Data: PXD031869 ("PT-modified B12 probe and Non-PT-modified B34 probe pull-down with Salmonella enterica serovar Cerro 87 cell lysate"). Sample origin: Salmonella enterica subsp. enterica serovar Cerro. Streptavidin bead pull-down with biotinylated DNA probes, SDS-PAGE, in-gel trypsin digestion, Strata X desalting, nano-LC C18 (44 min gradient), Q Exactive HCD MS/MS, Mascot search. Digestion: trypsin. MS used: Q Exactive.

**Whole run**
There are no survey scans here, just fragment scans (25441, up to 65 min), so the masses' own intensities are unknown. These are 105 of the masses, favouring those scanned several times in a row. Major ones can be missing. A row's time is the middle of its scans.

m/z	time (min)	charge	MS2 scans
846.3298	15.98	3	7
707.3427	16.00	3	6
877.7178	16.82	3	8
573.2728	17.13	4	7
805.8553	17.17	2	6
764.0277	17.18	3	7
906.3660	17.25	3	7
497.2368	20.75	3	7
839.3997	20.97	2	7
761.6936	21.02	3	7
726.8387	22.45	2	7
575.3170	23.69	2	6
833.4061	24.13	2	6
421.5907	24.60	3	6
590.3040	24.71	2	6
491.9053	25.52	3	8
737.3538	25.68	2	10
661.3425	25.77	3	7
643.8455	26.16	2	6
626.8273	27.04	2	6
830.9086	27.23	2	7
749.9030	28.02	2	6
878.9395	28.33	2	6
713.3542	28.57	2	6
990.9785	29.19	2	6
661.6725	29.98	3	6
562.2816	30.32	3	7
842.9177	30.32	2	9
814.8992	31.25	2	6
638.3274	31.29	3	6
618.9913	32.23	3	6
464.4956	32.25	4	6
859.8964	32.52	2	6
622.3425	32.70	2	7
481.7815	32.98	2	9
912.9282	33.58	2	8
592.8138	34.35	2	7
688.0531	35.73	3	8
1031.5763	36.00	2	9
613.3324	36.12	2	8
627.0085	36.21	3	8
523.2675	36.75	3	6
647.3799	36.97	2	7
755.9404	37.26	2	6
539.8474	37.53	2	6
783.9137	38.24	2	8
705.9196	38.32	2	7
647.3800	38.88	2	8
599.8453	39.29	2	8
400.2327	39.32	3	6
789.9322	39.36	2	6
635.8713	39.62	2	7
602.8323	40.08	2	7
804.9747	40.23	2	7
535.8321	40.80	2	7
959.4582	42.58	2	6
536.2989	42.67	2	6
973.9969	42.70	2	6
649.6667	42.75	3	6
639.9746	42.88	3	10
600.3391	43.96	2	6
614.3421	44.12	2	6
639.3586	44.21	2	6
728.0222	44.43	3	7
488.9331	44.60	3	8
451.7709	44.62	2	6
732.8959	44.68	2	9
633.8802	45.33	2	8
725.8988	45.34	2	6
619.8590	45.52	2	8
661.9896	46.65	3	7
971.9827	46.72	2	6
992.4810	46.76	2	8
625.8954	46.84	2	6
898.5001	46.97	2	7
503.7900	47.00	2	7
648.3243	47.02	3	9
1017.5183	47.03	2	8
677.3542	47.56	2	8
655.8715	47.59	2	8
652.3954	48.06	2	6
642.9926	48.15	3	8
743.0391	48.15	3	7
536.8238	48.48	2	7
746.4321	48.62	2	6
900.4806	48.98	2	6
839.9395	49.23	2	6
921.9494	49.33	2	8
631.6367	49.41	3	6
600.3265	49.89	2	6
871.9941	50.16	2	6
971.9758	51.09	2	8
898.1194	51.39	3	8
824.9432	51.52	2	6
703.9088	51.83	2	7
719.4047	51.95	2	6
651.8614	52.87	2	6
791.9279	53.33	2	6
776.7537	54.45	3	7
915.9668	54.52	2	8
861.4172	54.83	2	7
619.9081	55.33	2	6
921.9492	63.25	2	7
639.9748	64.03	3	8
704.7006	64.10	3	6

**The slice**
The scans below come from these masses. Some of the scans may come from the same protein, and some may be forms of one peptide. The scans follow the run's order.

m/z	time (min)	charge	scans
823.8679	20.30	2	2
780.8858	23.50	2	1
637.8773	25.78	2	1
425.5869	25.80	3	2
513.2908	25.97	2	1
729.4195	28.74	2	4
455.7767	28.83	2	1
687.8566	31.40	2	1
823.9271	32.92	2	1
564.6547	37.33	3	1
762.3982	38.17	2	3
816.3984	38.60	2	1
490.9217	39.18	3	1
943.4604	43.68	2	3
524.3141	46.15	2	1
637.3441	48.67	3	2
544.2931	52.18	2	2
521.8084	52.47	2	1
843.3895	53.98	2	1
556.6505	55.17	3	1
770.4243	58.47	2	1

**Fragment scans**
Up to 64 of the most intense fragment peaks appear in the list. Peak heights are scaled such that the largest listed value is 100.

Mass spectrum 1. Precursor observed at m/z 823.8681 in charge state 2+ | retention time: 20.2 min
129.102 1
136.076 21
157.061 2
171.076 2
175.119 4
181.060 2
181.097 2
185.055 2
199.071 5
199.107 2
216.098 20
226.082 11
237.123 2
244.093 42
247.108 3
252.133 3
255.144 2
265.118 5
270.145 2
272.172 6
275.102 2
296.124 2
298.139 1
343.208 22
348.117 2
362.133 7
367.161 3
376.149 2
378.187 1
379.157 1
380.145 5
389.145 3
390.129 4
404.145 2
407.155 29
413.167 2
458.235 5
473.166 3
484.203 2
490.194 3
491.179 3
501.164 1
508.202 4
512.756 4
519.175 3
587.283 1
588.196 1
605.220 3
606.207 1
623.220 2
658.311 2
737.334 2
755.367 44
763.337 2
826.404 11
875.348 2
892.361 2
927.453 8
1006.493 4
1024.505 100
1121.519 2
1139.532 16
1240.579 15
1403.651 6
Fragment annotation:
ion	m/z
y10+	1024.505
y7+	755.367
b2+	244.093
b3+	407.155
y3+	343.208
imm Y	136.076
a2+	216.098
y11+	1139.532
y12+	1240.579
y8+	826.404
b2-H2O+	226.082
y9+	927.453
int YTD-H2O	362.133
y2+	272.172
y13+	1403.651
int YT	265.118
int YTD	380.145
y4+	458.235
y10++	512.756
y1+	175.119
y10-H2O+	1006.493
b3-NH3+	390.129
b4+	508.202
b4-H2O+	490.194
b4-NH3+	491.179
int YT-H2O	247.108
b5-H2O+	605.220
int PTA-H2O	252.133
b3-H2O+	389.145
int PAED	413.167
int PTA	270.145
int PT-H2O	181.097
y2-NH3+	255.144
int PAEDA	484.203
int YT-CO	237.123
y11-H2O+	1121.519
b8+	892.361
int PT	199.107
b8-NH3+	875.348
y6+	658.311
y7++	378.187
y5+	587.283
int PAE	298.139
a3+	379.157
b5-NH3+	606.207
First choice: NEYTDPTAPAEDAPR (confidence 99%)

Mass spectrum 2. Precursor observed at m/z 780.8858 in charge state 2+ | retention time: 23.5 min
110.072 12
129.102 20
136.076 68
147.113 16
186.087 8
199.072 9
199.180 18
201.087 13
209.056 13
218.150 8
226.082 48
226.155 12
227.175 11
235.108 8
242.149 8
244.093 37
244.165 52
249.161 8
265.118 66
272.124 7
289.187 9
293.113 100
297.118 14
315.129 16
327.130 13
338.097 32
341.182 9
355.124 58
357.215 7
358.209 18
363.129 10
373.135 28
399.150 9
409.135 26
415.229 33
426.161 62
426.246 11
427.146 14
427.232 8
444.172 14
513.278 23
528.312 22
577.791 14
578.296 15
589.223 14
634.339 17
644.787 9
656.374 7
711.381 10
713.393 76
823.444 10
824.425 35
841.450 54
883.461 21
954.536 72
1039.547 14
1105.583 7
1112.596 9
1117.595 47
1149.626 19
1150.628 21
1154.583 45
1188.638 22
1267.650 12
Fragment annotation:
ion	m/z
y7+	713.393
y9+	954.536
imm Y	136.076
b4-H2O+	426.161
b3-H2O+	355.124
y8+	841.450
y2+	244.165
b2-H2O+	226.082
y10+	1117.595
b2+	244.093
y8-NH3+	824.425
y4+	415.229
b3+	373.135
y5+	528.312
y11+	1188.638
y1-H2O+	129.102
y3+	358.209
y1+	147.113
int NEA	315.129
b4-NH3+	427.146
int NEA-H2O	297.118
b5-H2O+	589.223
b4+	444.172
int EA	201.087
y2-H2O+	226.155
y3-NH3+	341.182
int LQ	242.149
int LQGQ	427.232
int QG	186.087
int AY	235.108
y6+	656.374
First choice: ENEAYLQGQLGNPK (confidence 99%)

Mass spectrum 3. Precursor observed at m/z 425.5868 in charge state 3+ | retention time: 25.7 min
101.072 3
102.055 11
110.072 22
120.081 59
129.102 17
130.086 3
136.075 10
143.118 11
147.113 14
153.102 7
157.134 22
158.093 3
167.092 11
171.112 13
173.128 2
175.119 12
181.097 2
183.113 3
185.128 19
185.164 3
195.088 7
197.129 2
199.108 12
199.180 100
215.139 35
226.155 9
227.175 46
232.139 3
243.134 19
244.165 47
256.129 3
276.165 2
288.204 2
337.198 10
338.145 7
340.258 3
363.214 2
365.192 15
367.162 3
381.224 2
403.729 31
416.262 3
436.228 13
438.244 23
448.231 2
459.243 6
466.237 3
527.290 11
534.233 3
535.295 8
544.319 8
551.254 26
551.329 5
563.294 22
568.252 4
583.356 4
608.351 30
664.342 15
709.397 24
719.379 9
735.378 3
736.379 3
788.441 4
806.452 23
Fragment annotation:
ion	m/z
a2+	199.180
y2+	244.165
b2+	227.175
int IE-CO	215.139
y8++	403.729
y6+	608.351
y7+	709.397
y8+	806.452
y4+	438.244
imm H	110.072
int PTGLGH	563.294
int IE	243.134
y1-H2O+	129.102
int GLGH	365.192
y1+	147.113
int GL	171.112
int PT	199.108
imm E	102.055
int GH-CO	167.092
int GL-CO	143.118
y2-H2O+	226.155
int GH	195.088
y9-H2O++	459.243
y5+	551.329
y8-H2O+	788.441
y1-NH3+	130.086
int PTG	256.129
b3+	340.258
int PT-H2O	181.097
y3-H2O+	363.214
y3+	381.224
y5++	276.165
First choice: LLIEPTGLGHPK (confidence 99%)

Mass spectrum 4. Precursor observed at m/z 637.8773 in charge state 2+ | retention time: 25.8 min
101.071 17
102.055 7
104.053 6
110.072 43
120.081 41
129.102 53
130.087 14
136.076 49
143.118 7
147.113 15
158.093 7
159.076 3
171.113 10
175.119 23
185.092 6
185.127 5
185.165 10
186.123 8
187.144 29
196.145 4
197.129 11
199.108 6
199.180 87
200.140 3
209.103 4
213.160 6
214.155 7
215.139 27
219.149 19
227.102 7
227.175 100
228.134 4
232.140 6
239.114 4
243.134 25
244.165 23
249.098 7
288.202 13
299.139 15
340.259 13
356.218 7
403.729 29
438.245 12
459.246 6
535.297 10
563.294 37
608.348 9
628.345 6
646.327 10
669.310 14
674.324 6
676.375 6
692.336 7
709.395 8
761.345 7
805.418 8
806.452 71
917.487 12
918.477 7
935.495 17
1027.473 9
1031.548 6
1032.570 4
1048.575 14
Same neutral mass as scan 3, at another charge and at about the same time. The peaks in common include scan 3's b3+, y1+, y2+, y4+, y6+, y7+, y8+ and y8++.
Fragment annotation:
ion	m/z
b2+	227.175
a2+	199.180
y8+	806.452
y1-H2O+	129.102
imm H	110.072
int PTGLGH	563.294
y8++	403.729
int IE-CO	215.139
int IE	243.134
y2+	244.165
y9+	935.495
y1+	147.113
y10+	1048.575
y1-NH3+	130.087
b3+	340.259
y4+	438.245
y9-H2O+	917.487
int GL	171.113
y6+	608.348
y7+	709.395
int LIE	356.218
int GL-CO	143.118
int EP	227.102
imm E	102.055
y9-H2O++	459.246
y10-NH3+	1031.548
int PT	199.108
int GLG	228.134
int TG	159.076
First choice: LLIEPTGLGHPK (confidence 99%)

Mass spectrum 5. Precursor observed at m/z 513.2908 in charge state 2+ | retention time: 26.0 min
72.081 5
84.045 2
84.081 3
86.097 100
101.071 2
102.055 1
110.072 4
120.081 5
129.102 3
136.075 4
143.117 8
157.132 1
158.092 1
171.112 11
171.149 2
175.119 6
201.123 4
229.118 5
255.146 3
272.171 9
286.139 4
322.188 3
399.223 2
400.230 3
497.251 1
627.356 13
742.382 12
Fragment annotation:
ion	m/z
imm L/I	86.097
y5+	627.356
y6+	742.382
b2+	171.112
y2+	272.171
a2+	143.117
y1+	175.119
int ID	229.118
int ID-CO	201.123
int GID	286.139
y2-NH3+	255.146
y3+	400.230
b4+	399.223
imm Q-NH3	84.045
imm Q	101.071
y1-NH3+	158.092
y4-NH3+	497.251
First choice: LGIDLNQPR (confidence 99%)

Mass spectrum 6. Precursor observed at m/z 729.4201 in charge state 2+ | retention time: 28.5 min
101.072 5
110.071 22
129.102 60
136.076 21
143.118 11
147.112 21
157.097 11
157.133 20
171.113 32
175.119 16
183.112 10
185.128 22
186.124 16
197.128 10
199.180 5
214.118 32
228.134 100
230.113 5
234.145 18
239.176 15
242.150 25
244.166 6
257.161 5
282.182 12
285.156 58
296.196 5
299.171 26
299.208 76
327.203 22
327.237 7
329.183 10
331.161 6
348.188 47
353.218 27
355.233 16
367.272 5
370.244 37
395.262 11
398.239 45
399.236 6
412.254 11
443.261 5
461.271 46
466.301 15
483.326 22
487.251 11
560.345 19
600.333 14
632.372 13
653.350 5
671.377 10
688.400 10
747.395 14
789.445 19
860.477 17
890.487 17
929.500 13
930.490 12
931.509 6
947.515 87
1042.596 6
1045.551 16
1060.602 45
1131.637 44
Fragment annotation: nothing assigned
First choice: not identified

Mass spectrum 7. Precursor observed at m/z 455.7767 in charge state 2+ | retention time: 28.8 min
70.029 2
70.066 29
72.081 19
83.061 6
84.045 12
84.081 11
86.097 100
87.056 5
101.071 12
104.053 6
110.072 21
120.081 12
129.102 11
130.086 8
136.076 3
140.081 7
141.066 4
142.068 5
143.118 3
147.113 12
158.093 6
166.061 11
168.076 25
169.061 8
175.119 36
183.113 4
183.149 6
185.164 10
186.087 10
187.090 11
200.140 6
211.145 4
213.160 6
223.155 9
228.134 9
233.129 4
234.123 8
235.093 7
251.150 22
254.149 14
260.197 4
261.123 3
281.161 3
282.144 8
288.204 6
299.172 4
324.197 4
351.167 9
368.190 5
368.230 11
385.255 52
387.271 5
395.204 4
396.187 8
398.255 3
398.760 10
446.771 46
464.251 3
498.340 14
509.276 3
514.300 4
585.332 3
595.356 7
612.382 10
Fragment annotation:
ion	m/z
imm L/I	86.097
y3+	385.255
precursor-H2O++	446.771
y1+	175.119
imm P	70.066
b2-H2O+	168.076
y4+	498.340
a1+	101.071
imm Q-NH3	84.045
y3-NH3+	368.230
y5+	612.382
b2+	186.087
int IN	228.134
b4-NH3+	396.187
b3-NH3+	282.144
b2-NH3+	169.061
y5-NH3+	595.356
int IN-CO	200.140
a2+	158.093
int LP-CO	183.149
y2+	288.204
imm N	87.056
b3+	299.172
b4-H2O+	395.204
int LP	211.145
b5-NH3+	509.276
b3-H2O+	281.161
First choice: QGINLPLR (confidence 99%)

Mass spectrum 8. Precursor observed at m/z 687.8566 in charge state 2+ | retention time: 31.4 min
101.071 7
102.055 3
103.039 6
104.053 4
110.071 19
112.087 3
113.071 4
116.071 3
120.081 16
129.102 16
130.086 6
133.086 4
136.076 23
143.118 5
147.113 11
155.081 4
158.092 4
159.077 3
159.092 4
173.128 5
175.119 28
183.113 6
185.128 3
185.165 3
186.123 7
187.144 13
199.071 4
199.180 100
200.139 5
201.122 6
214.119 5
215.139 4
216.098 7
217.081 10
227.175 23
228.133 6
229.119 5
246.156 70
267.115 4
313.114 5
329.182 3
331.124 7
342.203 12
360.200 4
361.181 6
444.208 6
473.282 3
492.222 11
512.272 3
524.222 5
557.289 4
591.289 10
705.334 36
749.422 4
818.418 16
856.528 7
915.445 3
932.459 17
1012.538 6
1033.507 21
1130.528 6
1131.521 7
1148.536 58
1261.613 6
Fragment annotation:
ion	m/z
a2+	199.180
y2+	246.156
y10+	1148.536
y6+	705.334
y1+	175.119
b2+	227.175
y9+	1033.507
y8+	932.459
y7+	818.418
b3+	342.203
y4+	492.222
y5+	591.289
int DT	217.081
int DTN	331.124
int TN	216.098
int NV-CO	186.123
int IDTN	444.208
y10-H2O+	1130.528
int NI	228.133
int ID-CO	201.122
y3+	361.181
y11+	1261.613
int NI-CO	200.139
int ID	229.119
int DTN-H2O	313.114
int NV	214.119
y1-NH3+	158.092
b5+	557.289
imm M	104.053
int DT-H2O	199.071
int TNI	329.182
imm R-NH3	112.087
First choice: IIDTNINVMDAR (confidence 99%)

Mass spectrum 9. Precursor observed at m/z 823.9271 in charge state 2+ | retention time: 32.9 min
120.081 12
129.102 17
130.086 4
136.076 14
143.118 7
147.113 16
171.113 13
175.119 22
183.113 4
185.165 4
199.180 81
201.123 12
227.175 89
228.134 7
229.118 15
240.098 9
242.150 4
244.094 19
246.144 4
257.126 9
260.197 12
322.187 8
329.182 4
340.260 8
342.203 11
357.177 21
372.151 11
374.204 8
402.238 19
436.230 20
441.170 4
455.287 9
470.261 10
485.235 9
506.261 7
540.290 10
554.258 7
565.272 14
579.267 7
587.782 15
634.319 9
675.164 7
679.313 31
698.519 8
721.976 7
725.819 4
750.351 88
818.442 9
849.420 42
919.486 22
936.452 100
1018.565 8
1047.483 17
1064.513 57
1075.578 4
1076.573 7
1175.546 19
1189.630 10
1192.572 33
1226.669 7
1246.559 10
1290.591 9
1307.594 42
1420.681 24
Fragment annotation:
ion	m/z
y8+	936.452
b2+	227.175
y6+	750.351
a2+	199.180
y9+	1064.513
y7+	849.420
y11+	1307.594
y10+	1192.572
y5+	679.313
y12+	1420.681
y1+	175.119
int LDQ	357.177
y3+	436.230
y10-NH3+	1175.546
int DQ	244.094
y9-NH3+	1047.483
int LD	229.118
y10-H2O++	587.782
y4+	565.272
int VA	171.113
int LD-CO	201.123
imm F	120.081
int LLD	342.203
int DQQ	372.151
int LLDQ	470.261
b4+	455.287
int QQ	257.126
int LDQQ	485.235
b3+	340.260
y2+	322.187
int VA-CO	143.118
First choice: LLLDQQSVANENFR (confidence 99%)

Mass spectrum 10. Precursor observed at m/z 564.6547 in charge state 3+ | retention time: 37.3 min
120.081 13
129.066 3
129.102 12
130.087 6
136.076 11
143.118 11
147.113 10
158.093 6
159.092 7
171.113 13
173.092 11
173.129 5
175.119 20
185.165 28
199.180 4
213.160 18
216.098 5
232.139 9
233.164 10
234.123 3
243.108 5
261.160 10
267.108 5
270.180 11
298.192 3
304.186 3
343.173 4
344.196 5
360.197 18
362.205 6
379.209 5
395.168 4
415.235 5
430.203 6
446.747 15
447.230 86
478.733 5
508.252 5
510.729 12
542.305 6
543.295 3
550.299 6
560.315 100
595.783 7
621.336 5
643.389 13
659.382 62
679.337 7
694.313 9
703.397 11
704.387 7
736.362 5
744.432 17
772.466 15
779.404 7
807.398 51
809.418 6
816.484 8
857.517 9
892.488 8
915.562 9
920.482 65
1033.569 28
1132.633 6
Fragment annotation:
ion	m/z
y5+	560.315
y4+	447.230
b9+	920.482
y6+	659.382
b8+	807.398
b10+	1033.569
int LV-CO	185.165
y1+	175.119
y3+	360.197
int LV	213.160
y7+	772.466
b2+	171.113
a2+	143.118
y2+	232.139
a9+	892.488
a8+	779.404
b6+	679.337
y4-NH3+	430.203
b11+	1132.633
y1-NH3+	158.093
y5-H2O+	542.305
b5+	550.299
int HE	267.108
b7+	736.362
int SQ	216.098
int HEGA	395.168
y3-NH3+	343.173
int GA	129.066
First choice: IGELHEGALLVLSQGR (confidence 99%)

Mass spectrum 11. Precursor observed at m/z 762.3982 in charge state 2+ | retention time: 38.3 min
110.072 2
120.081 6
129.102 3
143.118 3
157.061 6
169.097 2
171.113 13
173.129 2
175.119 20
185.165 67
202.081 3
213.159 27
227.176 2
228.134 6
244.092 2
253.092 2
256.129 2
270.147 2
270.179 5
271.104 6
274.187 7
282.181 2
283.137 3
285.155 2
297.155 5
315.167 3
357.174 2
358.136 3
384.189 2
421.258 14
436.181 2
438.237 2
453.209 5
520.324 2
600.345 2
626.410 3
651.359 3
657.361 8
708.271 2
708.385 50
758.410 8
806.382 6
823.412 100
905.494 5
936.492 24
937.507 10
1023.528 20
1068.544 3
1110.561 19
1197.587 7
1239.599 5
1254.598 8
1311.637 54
Fragment annotation:
ion	m/z
y1+	175.119
b2+	171.113
y8+	758.410
y7+	657.361
imm F	120.081
y9+	905.494
y10+	1068.544
a2+	143.118
y6+	600.345
b5-H2O+	438.237
First choice: VALGN(+0.98)YFTGPGSIAR (confidence 65%); or VALGNYFTGPGSIAR isolated at M+1 (confidence 25%)

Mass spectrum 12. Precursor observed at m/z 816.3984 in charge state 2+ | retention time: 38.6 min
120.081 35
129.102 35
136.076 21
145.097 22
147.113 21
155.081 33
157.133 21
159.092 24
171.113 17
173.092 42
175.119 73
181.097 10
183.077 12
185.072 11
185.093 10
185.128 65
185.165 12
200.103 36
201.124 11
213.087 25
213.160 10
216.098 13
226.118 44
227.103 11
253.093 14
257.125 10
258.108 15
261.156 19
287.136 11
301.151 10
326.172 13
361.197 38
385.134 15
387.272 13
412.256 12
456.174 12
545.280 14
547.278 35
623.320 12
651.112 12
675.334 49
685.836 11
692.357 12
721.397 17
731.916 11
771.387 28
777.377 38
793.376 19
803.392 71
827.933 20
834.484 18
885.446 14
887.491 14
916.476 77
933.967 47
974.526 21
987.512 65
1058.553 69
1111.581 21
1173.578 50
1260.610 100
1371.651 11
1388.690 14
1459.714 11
Fragment annotation:
ion	m/z
y10+	1260.610
y6+	916.476
y1+	175.119
y5+	803.392
y8+	1058.553
y7+	987.512
int AL	185.128
y9+	1173.578
y4+	675.334
b3-H2O+	226.118
b2+	173.092
y2+	361.197
int AQ	200.103
y3+	547.278
b2-H2O+	155.081
imm W	159.092
a2+	145.097
int AL-CO	157.133
int DAA	258.108
int QS	216.098
y11-H2O++	685.836
int AQS	287.136
y11-NH3+	1371.651
y12+	1459.714
int TAQ	301.151
int QQ	257.125
First choice: ATAQSDAALQQWWR (confidence 99%)

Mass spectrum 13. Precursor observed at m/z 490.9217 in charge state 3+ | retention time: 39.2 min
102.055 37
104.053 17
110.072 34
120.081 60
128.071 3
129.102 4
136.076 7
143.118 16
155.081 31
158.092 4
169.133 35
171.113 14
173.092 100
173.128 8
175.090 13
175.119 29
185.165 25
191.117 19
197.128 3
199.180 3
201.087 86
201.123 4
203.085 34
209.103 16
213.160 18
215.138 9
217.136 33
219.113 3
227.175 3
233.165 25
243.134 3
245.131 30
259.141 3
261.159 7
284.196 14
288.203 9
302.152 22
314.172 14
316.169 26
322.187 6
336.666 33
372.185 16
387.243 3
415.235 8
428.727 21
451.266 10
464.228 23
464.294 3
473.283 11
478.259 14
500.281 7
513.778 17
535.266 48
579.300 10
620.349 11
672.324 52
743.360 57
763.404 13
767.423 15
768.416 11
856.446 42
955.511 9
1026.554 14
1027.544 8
Fragment annotation:
ion	m/z
a2+	173.092
b2+	201.087
y7+	743.360
y6+	672.324
y5+	535.266
y8+	856.446
imm E	102.055
int MA	203.085
imm H	110.072
y6++	336.666
int LM-CO	217.136
int LM	245.131
y1+	175.119
int LMA	316.169
int VL-CO	185.165
y4+	464.228
int MAV	302.152
y8++	428.727
int VL	213.160
y10++	513.778
imm M	104.053
y7++	372.185
int AV-CO	143.118
int AH	209.103
y10+	1026.554
int AV	171.113
int AVL	284.196
y9++	478.259
b3+	314.172
int MA-CO	175.090
y11++	579.300
y9+	955.511
int EL-CO	215.138
int LMAV	415.235
int LAH	322.187
y1-NH3+	158.092
y2-NH3+	259.141
int EL	243.134
First choice: AELMAVLAHAGMTR (confidence 99%)

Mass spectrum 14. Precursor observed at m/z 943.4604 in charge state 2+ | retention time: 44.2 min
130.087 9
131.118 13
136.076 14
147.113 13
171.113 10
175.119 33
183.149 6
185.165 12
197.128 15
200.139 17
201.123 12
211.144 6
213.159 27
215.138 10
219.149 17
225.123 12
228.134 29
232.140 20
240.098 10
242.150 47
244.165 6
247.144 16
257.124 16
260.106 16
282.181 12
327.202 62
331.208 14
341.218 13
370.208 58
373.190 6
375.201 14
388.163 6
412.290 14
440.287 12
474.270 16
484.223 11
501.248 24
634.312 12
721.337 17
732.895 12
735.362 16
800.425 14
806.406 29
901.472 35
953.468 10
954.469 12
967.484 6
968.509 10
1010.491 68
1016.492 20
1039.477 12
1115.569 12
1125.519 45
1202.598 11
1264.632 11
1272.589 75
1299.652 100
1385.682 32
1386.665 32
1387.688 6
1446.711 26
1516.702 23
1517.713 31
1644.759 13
Fragment annotation: nothing assigned
First choice: no confident match

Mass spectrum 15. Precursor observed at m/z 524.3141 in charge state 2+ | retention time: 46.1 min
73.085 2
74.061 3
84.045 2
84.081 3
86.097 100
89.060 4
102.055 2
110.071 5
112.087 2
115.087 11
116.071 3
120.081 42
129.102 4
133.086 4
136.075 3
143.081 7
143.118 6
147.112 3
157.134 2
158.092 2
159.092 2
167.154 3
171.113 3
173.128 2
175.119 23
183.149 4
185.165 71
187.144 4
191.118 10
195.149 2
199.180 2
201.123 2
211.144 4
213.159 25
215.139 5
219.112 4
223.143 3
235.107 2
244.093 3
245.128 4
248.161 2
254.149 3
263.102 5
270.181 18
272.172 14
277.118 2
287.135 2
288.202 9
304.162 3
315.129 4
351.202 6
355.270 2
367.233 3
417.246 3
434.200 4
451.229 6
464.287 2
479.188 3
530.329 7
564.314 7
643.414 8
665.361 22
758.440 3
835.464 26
Fragment annotation:
ion	m/z
imm L/I	86.097
a2+	185.165
imm F	120.081
y7+	835.464
b2+	213.159
y1+	175.119
y5+	665.361
b3+	270.181
y4+	564.314
y3+	451.229
int LG-CO	143.118
int LT	215.139
y3-NH3+	434.200
int LT-CO	187.144
int LG	171.113
y2+	304.162
imm T	74.061
int FE	277.118
imm R-NH3	112.087
y1-NH3+	158.092
y2-NH3+	287.135
imm E-H2O	84.045
imm E	102.055
b2-H2O+	195.149
First choice: VLGLTLFER (confidence 99%)
Probable co-eluting peptide: AAFDLLELR, charge 2, m/z 524.30; its peaks: b2+ 143.081, y2+ 288.202, y3+ 417.246, y4+ 530.329, y5+ 643.414, y6+ 758.440

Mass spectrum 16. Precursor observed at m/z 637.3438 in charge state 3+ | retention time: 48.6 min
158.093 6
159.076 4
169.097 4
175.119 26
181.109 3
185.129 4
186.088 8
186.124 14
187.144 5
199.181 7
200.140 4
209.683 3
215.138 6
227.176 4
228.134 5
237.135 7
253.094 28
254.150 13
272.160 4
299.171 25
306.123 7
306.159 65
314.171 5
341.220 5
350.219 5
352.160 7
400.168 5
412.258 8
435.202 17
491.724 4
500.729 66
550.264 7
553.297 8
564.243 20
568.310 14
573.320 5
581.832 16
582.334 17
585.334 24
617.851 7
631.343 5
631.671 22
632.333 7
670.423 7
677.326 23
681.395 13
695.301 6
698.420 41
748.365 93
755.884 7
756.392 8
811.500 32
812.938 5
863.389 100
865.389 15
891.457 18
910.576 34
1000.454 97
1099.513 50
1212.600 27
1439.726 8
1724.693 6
Fragment annotation: nothing assigned
First choice: none found

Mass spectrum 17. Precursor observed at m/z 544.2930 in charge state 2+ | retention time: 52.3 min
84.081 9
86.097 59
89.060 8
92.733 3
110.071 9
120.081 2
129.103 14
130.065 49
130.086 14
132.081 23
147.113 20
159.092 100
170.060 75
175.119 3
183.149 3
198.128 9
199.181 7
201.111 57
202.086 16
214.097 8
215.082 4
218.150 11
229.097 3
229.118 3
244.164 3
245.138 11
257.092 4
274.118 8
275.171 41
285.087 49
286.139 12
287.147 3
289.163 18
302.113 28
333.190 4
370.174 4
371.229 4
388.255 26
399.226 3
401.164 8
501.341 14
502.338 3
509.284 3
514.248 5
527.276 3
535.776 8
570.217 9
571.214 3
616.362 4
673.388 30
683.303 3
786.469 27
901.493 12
Fragment annotation:
ion	m/z
imm W	159.092
imm L/I	86.097
y3+	275.171
y7+	673.388
b2+	302.113
y8+	786.469
y4+	388.255
y1+	147.113
y1-H2O+	129.103
y5+	501.341
y1-NH3+	130.086
y9+	901.493
int DLG	286.139
y2+	218.150
imm K-NH3	84.081
a2+	274.118
int DLGD	401.164
precursor-NH3++	535.776
y4-NH3+	371.229
y6+	616.362
int LGDI	399.226
int DL	229.118
First choice: WDLGDILGAK (confidence 99%)

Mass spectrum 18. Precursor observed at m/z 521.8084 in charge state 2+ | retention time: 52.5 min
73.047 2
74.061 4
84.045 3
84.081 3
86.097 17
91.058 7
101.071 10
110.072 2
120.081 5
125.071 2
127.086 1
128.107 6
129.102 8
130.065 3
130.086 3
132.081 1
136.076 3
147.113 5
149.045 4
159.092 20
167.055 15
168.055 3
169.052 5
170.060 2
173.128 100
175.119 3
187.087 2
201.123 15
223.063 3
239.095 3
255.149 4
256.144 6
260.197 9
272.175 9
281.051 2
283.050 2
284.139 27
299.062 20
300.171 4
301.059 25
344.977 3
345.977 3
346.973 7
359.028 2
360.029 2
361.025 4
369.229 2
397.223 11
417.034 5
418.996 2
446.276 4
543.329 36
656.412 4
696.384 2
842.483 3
Fragment annotation:
ion	m/z
a2+	173.128
y4+	543.329
int PW	284.139
imm W	159.092
imm L/I	86.097
b2+	201.123
int WLP	397.223
y2+	260.197
int WL-CO	272.175
y1-H2O+	129.102
int PW-CO	256.144
y1+	147.113
int WL	300.171
a1+	74.061
y5+	656.412
y3+	446.276
y1-NH3+	130.086
imm K-NH3	84.081
First choice: TVWLPWIK (confidence 99%)

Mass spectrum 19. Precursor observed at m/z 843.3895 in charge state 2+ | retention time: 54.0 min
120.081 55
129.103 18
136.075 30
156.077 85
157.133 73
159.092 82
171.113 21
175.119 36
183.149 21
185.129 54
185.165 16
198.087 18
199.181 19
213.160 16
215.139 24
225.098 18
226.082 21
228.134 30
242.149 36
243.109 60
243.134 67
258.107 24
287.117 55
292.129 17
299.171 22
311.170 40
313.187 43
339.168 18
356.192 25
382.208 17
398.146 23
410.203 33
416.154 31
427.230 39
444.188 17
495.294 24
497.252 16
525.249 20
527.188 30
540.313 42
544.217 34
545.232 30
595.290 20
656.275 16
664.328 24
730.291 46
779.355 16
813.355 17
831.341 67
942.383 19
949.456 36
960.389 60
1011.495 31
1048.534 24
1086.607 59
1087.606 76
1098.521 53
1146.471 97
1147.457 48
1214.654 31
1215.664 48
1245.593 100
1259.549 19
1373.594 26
Fragment annotation:
ion	m/z
y8+	1146.471
y1+	156.077
imm W	159.092
a2+	157.133
y6+	831.341
int QN	243.109
y7+	960.389
y2+	287.117
b2+	185.129
y5+	730.291
b3+	313.187
b5+	540.313
b4+	427.230
int LQ	242.149
y4+	544.217
b4-NH3+	410.203
int ETWQ	545.232
y4-NH3+	527.188
int NL	228.134
y10+	1373.594
int LQN	356.192
int QE	258.107
y3-H2O+	398.146
y7-H2O+	942.383
y9+	1259.549
int WQE	444.188
First choice: ALQNLWETWQEMH (confidence 99%)

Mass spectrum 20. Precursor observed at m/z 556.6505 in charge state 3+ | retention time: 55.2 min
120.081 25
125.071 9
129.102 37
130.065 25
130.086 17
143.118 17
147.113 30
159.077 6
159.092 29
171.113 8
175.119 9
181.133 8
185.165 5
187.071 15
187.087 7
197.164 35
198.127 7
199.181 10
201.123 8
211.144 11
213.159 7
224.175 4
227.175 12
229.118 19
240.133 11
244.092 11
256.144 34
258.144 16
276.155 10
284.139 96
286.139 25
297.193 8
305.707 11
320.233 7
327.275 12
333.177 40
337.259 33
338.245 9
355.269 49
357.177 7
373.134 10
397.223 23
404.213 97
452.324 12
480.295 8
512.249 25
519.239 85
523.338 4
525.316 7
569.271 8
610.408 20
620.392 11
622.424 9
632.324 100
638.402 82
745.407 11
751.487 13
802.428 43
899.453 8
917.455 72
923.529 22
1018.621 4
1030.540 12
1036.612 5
Fragment annotation:
ion	m/z
y6+	632.324
y4+	404.213
int PW	284.139
y5+	519.239
b5+	638.402
y9+	917.455
b3+	355.269
y8+	802.428
y3+	333.177
y1-H2O+	129.102
int PW-CO	256.144
b3-H2O+	337.259
y1+	147.113
imm W	159.092
int PWID	512.249
int IDG	286.139
int LPW	397.223
b8+	923.529
a5+	610.408
int ID	229.118
y1-NH3+	130.086
int GL-CO	143.118
y2-H2O+	258.144
int DA	187.071
b6+	751.487
y10+	1030.540
b4+	452.324
int LL	227.175
a3+	327.275
int LP	211.144
int DAG	244.092
y7+	745.407
b5-H2O+	620.392
y2+	276.155
int DAGE	373.134
int LL-CO	199.181
b3-NH3+	338.245
int GL	171.113
int PWIDG	569.271
y9-H2O+	899.453
int ID-CO	201.123
int LDAG	357.177
int DA-CO	159.077
b9+	1036.612
b2-H2O+	224.175
First choice: KLLPWIDGLLDAGEK (confidence 99%)

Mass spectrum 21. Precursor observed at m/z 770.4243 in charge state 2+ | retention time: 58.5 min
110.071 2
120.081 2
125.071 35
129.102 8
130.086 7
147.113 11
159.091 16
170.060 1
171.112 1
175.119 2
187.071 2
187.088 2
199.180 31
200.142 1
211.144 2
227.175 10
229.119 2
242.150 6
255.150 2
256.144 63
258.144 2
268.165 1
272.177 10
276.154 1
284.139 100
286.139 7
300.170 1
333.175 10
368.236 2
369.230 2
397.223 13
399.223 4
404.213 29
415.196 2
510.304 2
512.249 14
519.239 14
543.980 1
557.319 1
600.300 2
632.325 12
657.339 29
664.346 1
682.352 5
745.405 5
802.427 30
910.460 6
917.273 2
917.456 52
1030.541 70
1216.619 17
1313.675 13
Compared with scan 20, the neutral mass is about 128.10 Da lighter. Shared peaks include scan 20's y3+, y4+, y5+, y6+, y7+, y8+, y9+ and y10+. Shifted by that mass: scan 20's b3+ to 227.175 (b2+ here), b5+ to 510.304 (b4+ here).
Fragment annotation:
ion	m/z
int PW	284.139
y10+	1030.541
int PW-CO	256.144
y9+	917.456
a2+	199.180
y8+	802.427
y4+	404.213
y12++	657.339
y11+	1216.619
imm W	159.091
int PWID	512.249
y5+	519.239
y12+	1313.675
int LPW	397.223
y6+	632.325
y1+	147.113
y3+	333.175
b2+	227.175
int WI-CO	272.177
y1-H2O+	129.102
y1-NH3+	130.086
int IDG	286.139
int PWIDGL	682.352
y7+	745.405
int IDGL	399.223
int WID	415.196
int ID	229.119
b4+	510.304
y2-H2O+	258.144
int LP	211.144
y11-NH3++	600.300
int DA	187.071
y2+	276.154
int GL	171.112
int WI	300.170
First choice: LLPWIDGLLDAGEK (confidence 99%)

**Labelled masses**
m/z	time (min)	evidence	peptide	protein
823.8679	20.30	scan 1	NEYTDPTAPAEDAPR	speA
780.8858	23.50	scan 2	ENEAYLQGQLGNPK	fbaA
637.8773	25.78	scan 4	LLIEPTGLGHPK	GTP-binding protein (A0A2T9Q5L8)
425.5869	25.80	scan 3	LLIEPTGLGHPK	GTP-binding protein (A0A2T9Q5L8)
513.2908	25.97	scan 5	LGIDLNQPR	CdaR family transcriptional regulator (A0A2T9Q803)
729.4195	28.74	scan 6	unassigned	-
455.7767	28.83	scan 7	QGINLPLR	CdaR family transcriptional regulator (A0A2T9Q803)
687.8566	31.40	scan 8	IIDTNINVMDAR	CdaR family transcriptional regulator (A0A2T9Q803)
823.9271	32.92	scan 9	LLLDQQSVANENFR	GTP-binding protein (A0A2T9Q5L8)
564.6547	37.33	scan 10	IGELHEGALLVLSQGR	CdaR family transcriptional regulator (A0A2T9Q803)
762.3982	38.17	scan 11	VALGN(+0.98)YFTGPGSIAR (uncertain)	CdaR family transcriptional regulator (A0A2T9Q803)
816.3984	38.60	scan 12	ATAQSDAALQQWWR	GTP-binding protein (A0A2T9Q5L8)
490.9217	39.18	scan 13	AELMAVLAHAGMTR	speA
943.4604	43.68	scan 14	unassigned	-
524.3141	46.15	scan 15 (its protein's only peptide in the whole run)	VLGLTLFER	LysR family transcriptional regulator (A0A2T9QBN6) (rests on one peptide)
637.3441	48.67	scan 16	unassigned	-
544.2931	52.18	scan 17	WDLGDILGAK	lysS
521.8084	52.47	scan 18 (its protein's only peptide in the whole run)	TVWLPWIK	AsmA family protein (A0A2T9Q9I5) (rests on one peptide)
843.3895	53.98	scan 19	ALQNLWETWQEMH	speA
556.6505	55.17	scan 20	KLLPWIDGLLDAGEK	fbaA
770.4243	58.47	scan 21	LLPWIDGLLDAGEK	fbaA

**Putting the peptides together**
- Scans 1, 13 and 19: 3 peptides of Biosynthetic arginine decarboxylase (speA, P60659). These scans cover residues 153-166 and 382-409 of its 658 residues.
- Scans 2, 20 and 21: 3 peptides of Fructose-bisphosphate aldolase (fbaA, A0A2T9QBK3). These scans cover residues 115-129 and 306-319 of its 359 residues.
- Scans 3, 4, 9 and 12: 3 peptides of GTP-binding protein (A6E75_16315, A0A2T9Q5L8). These scans cover residues 88-99, 127-140 and 157-170 of its 328 residues.
- Scans 5, 7, 8, 10 and 11: 5 peptides of CdaR family transcriptional regulator (A6E75_15685, A0A2T9Q803). These scans cover residues 21-32, 44-59, 76-83, 156-164 and 248-262 of its 385 residues.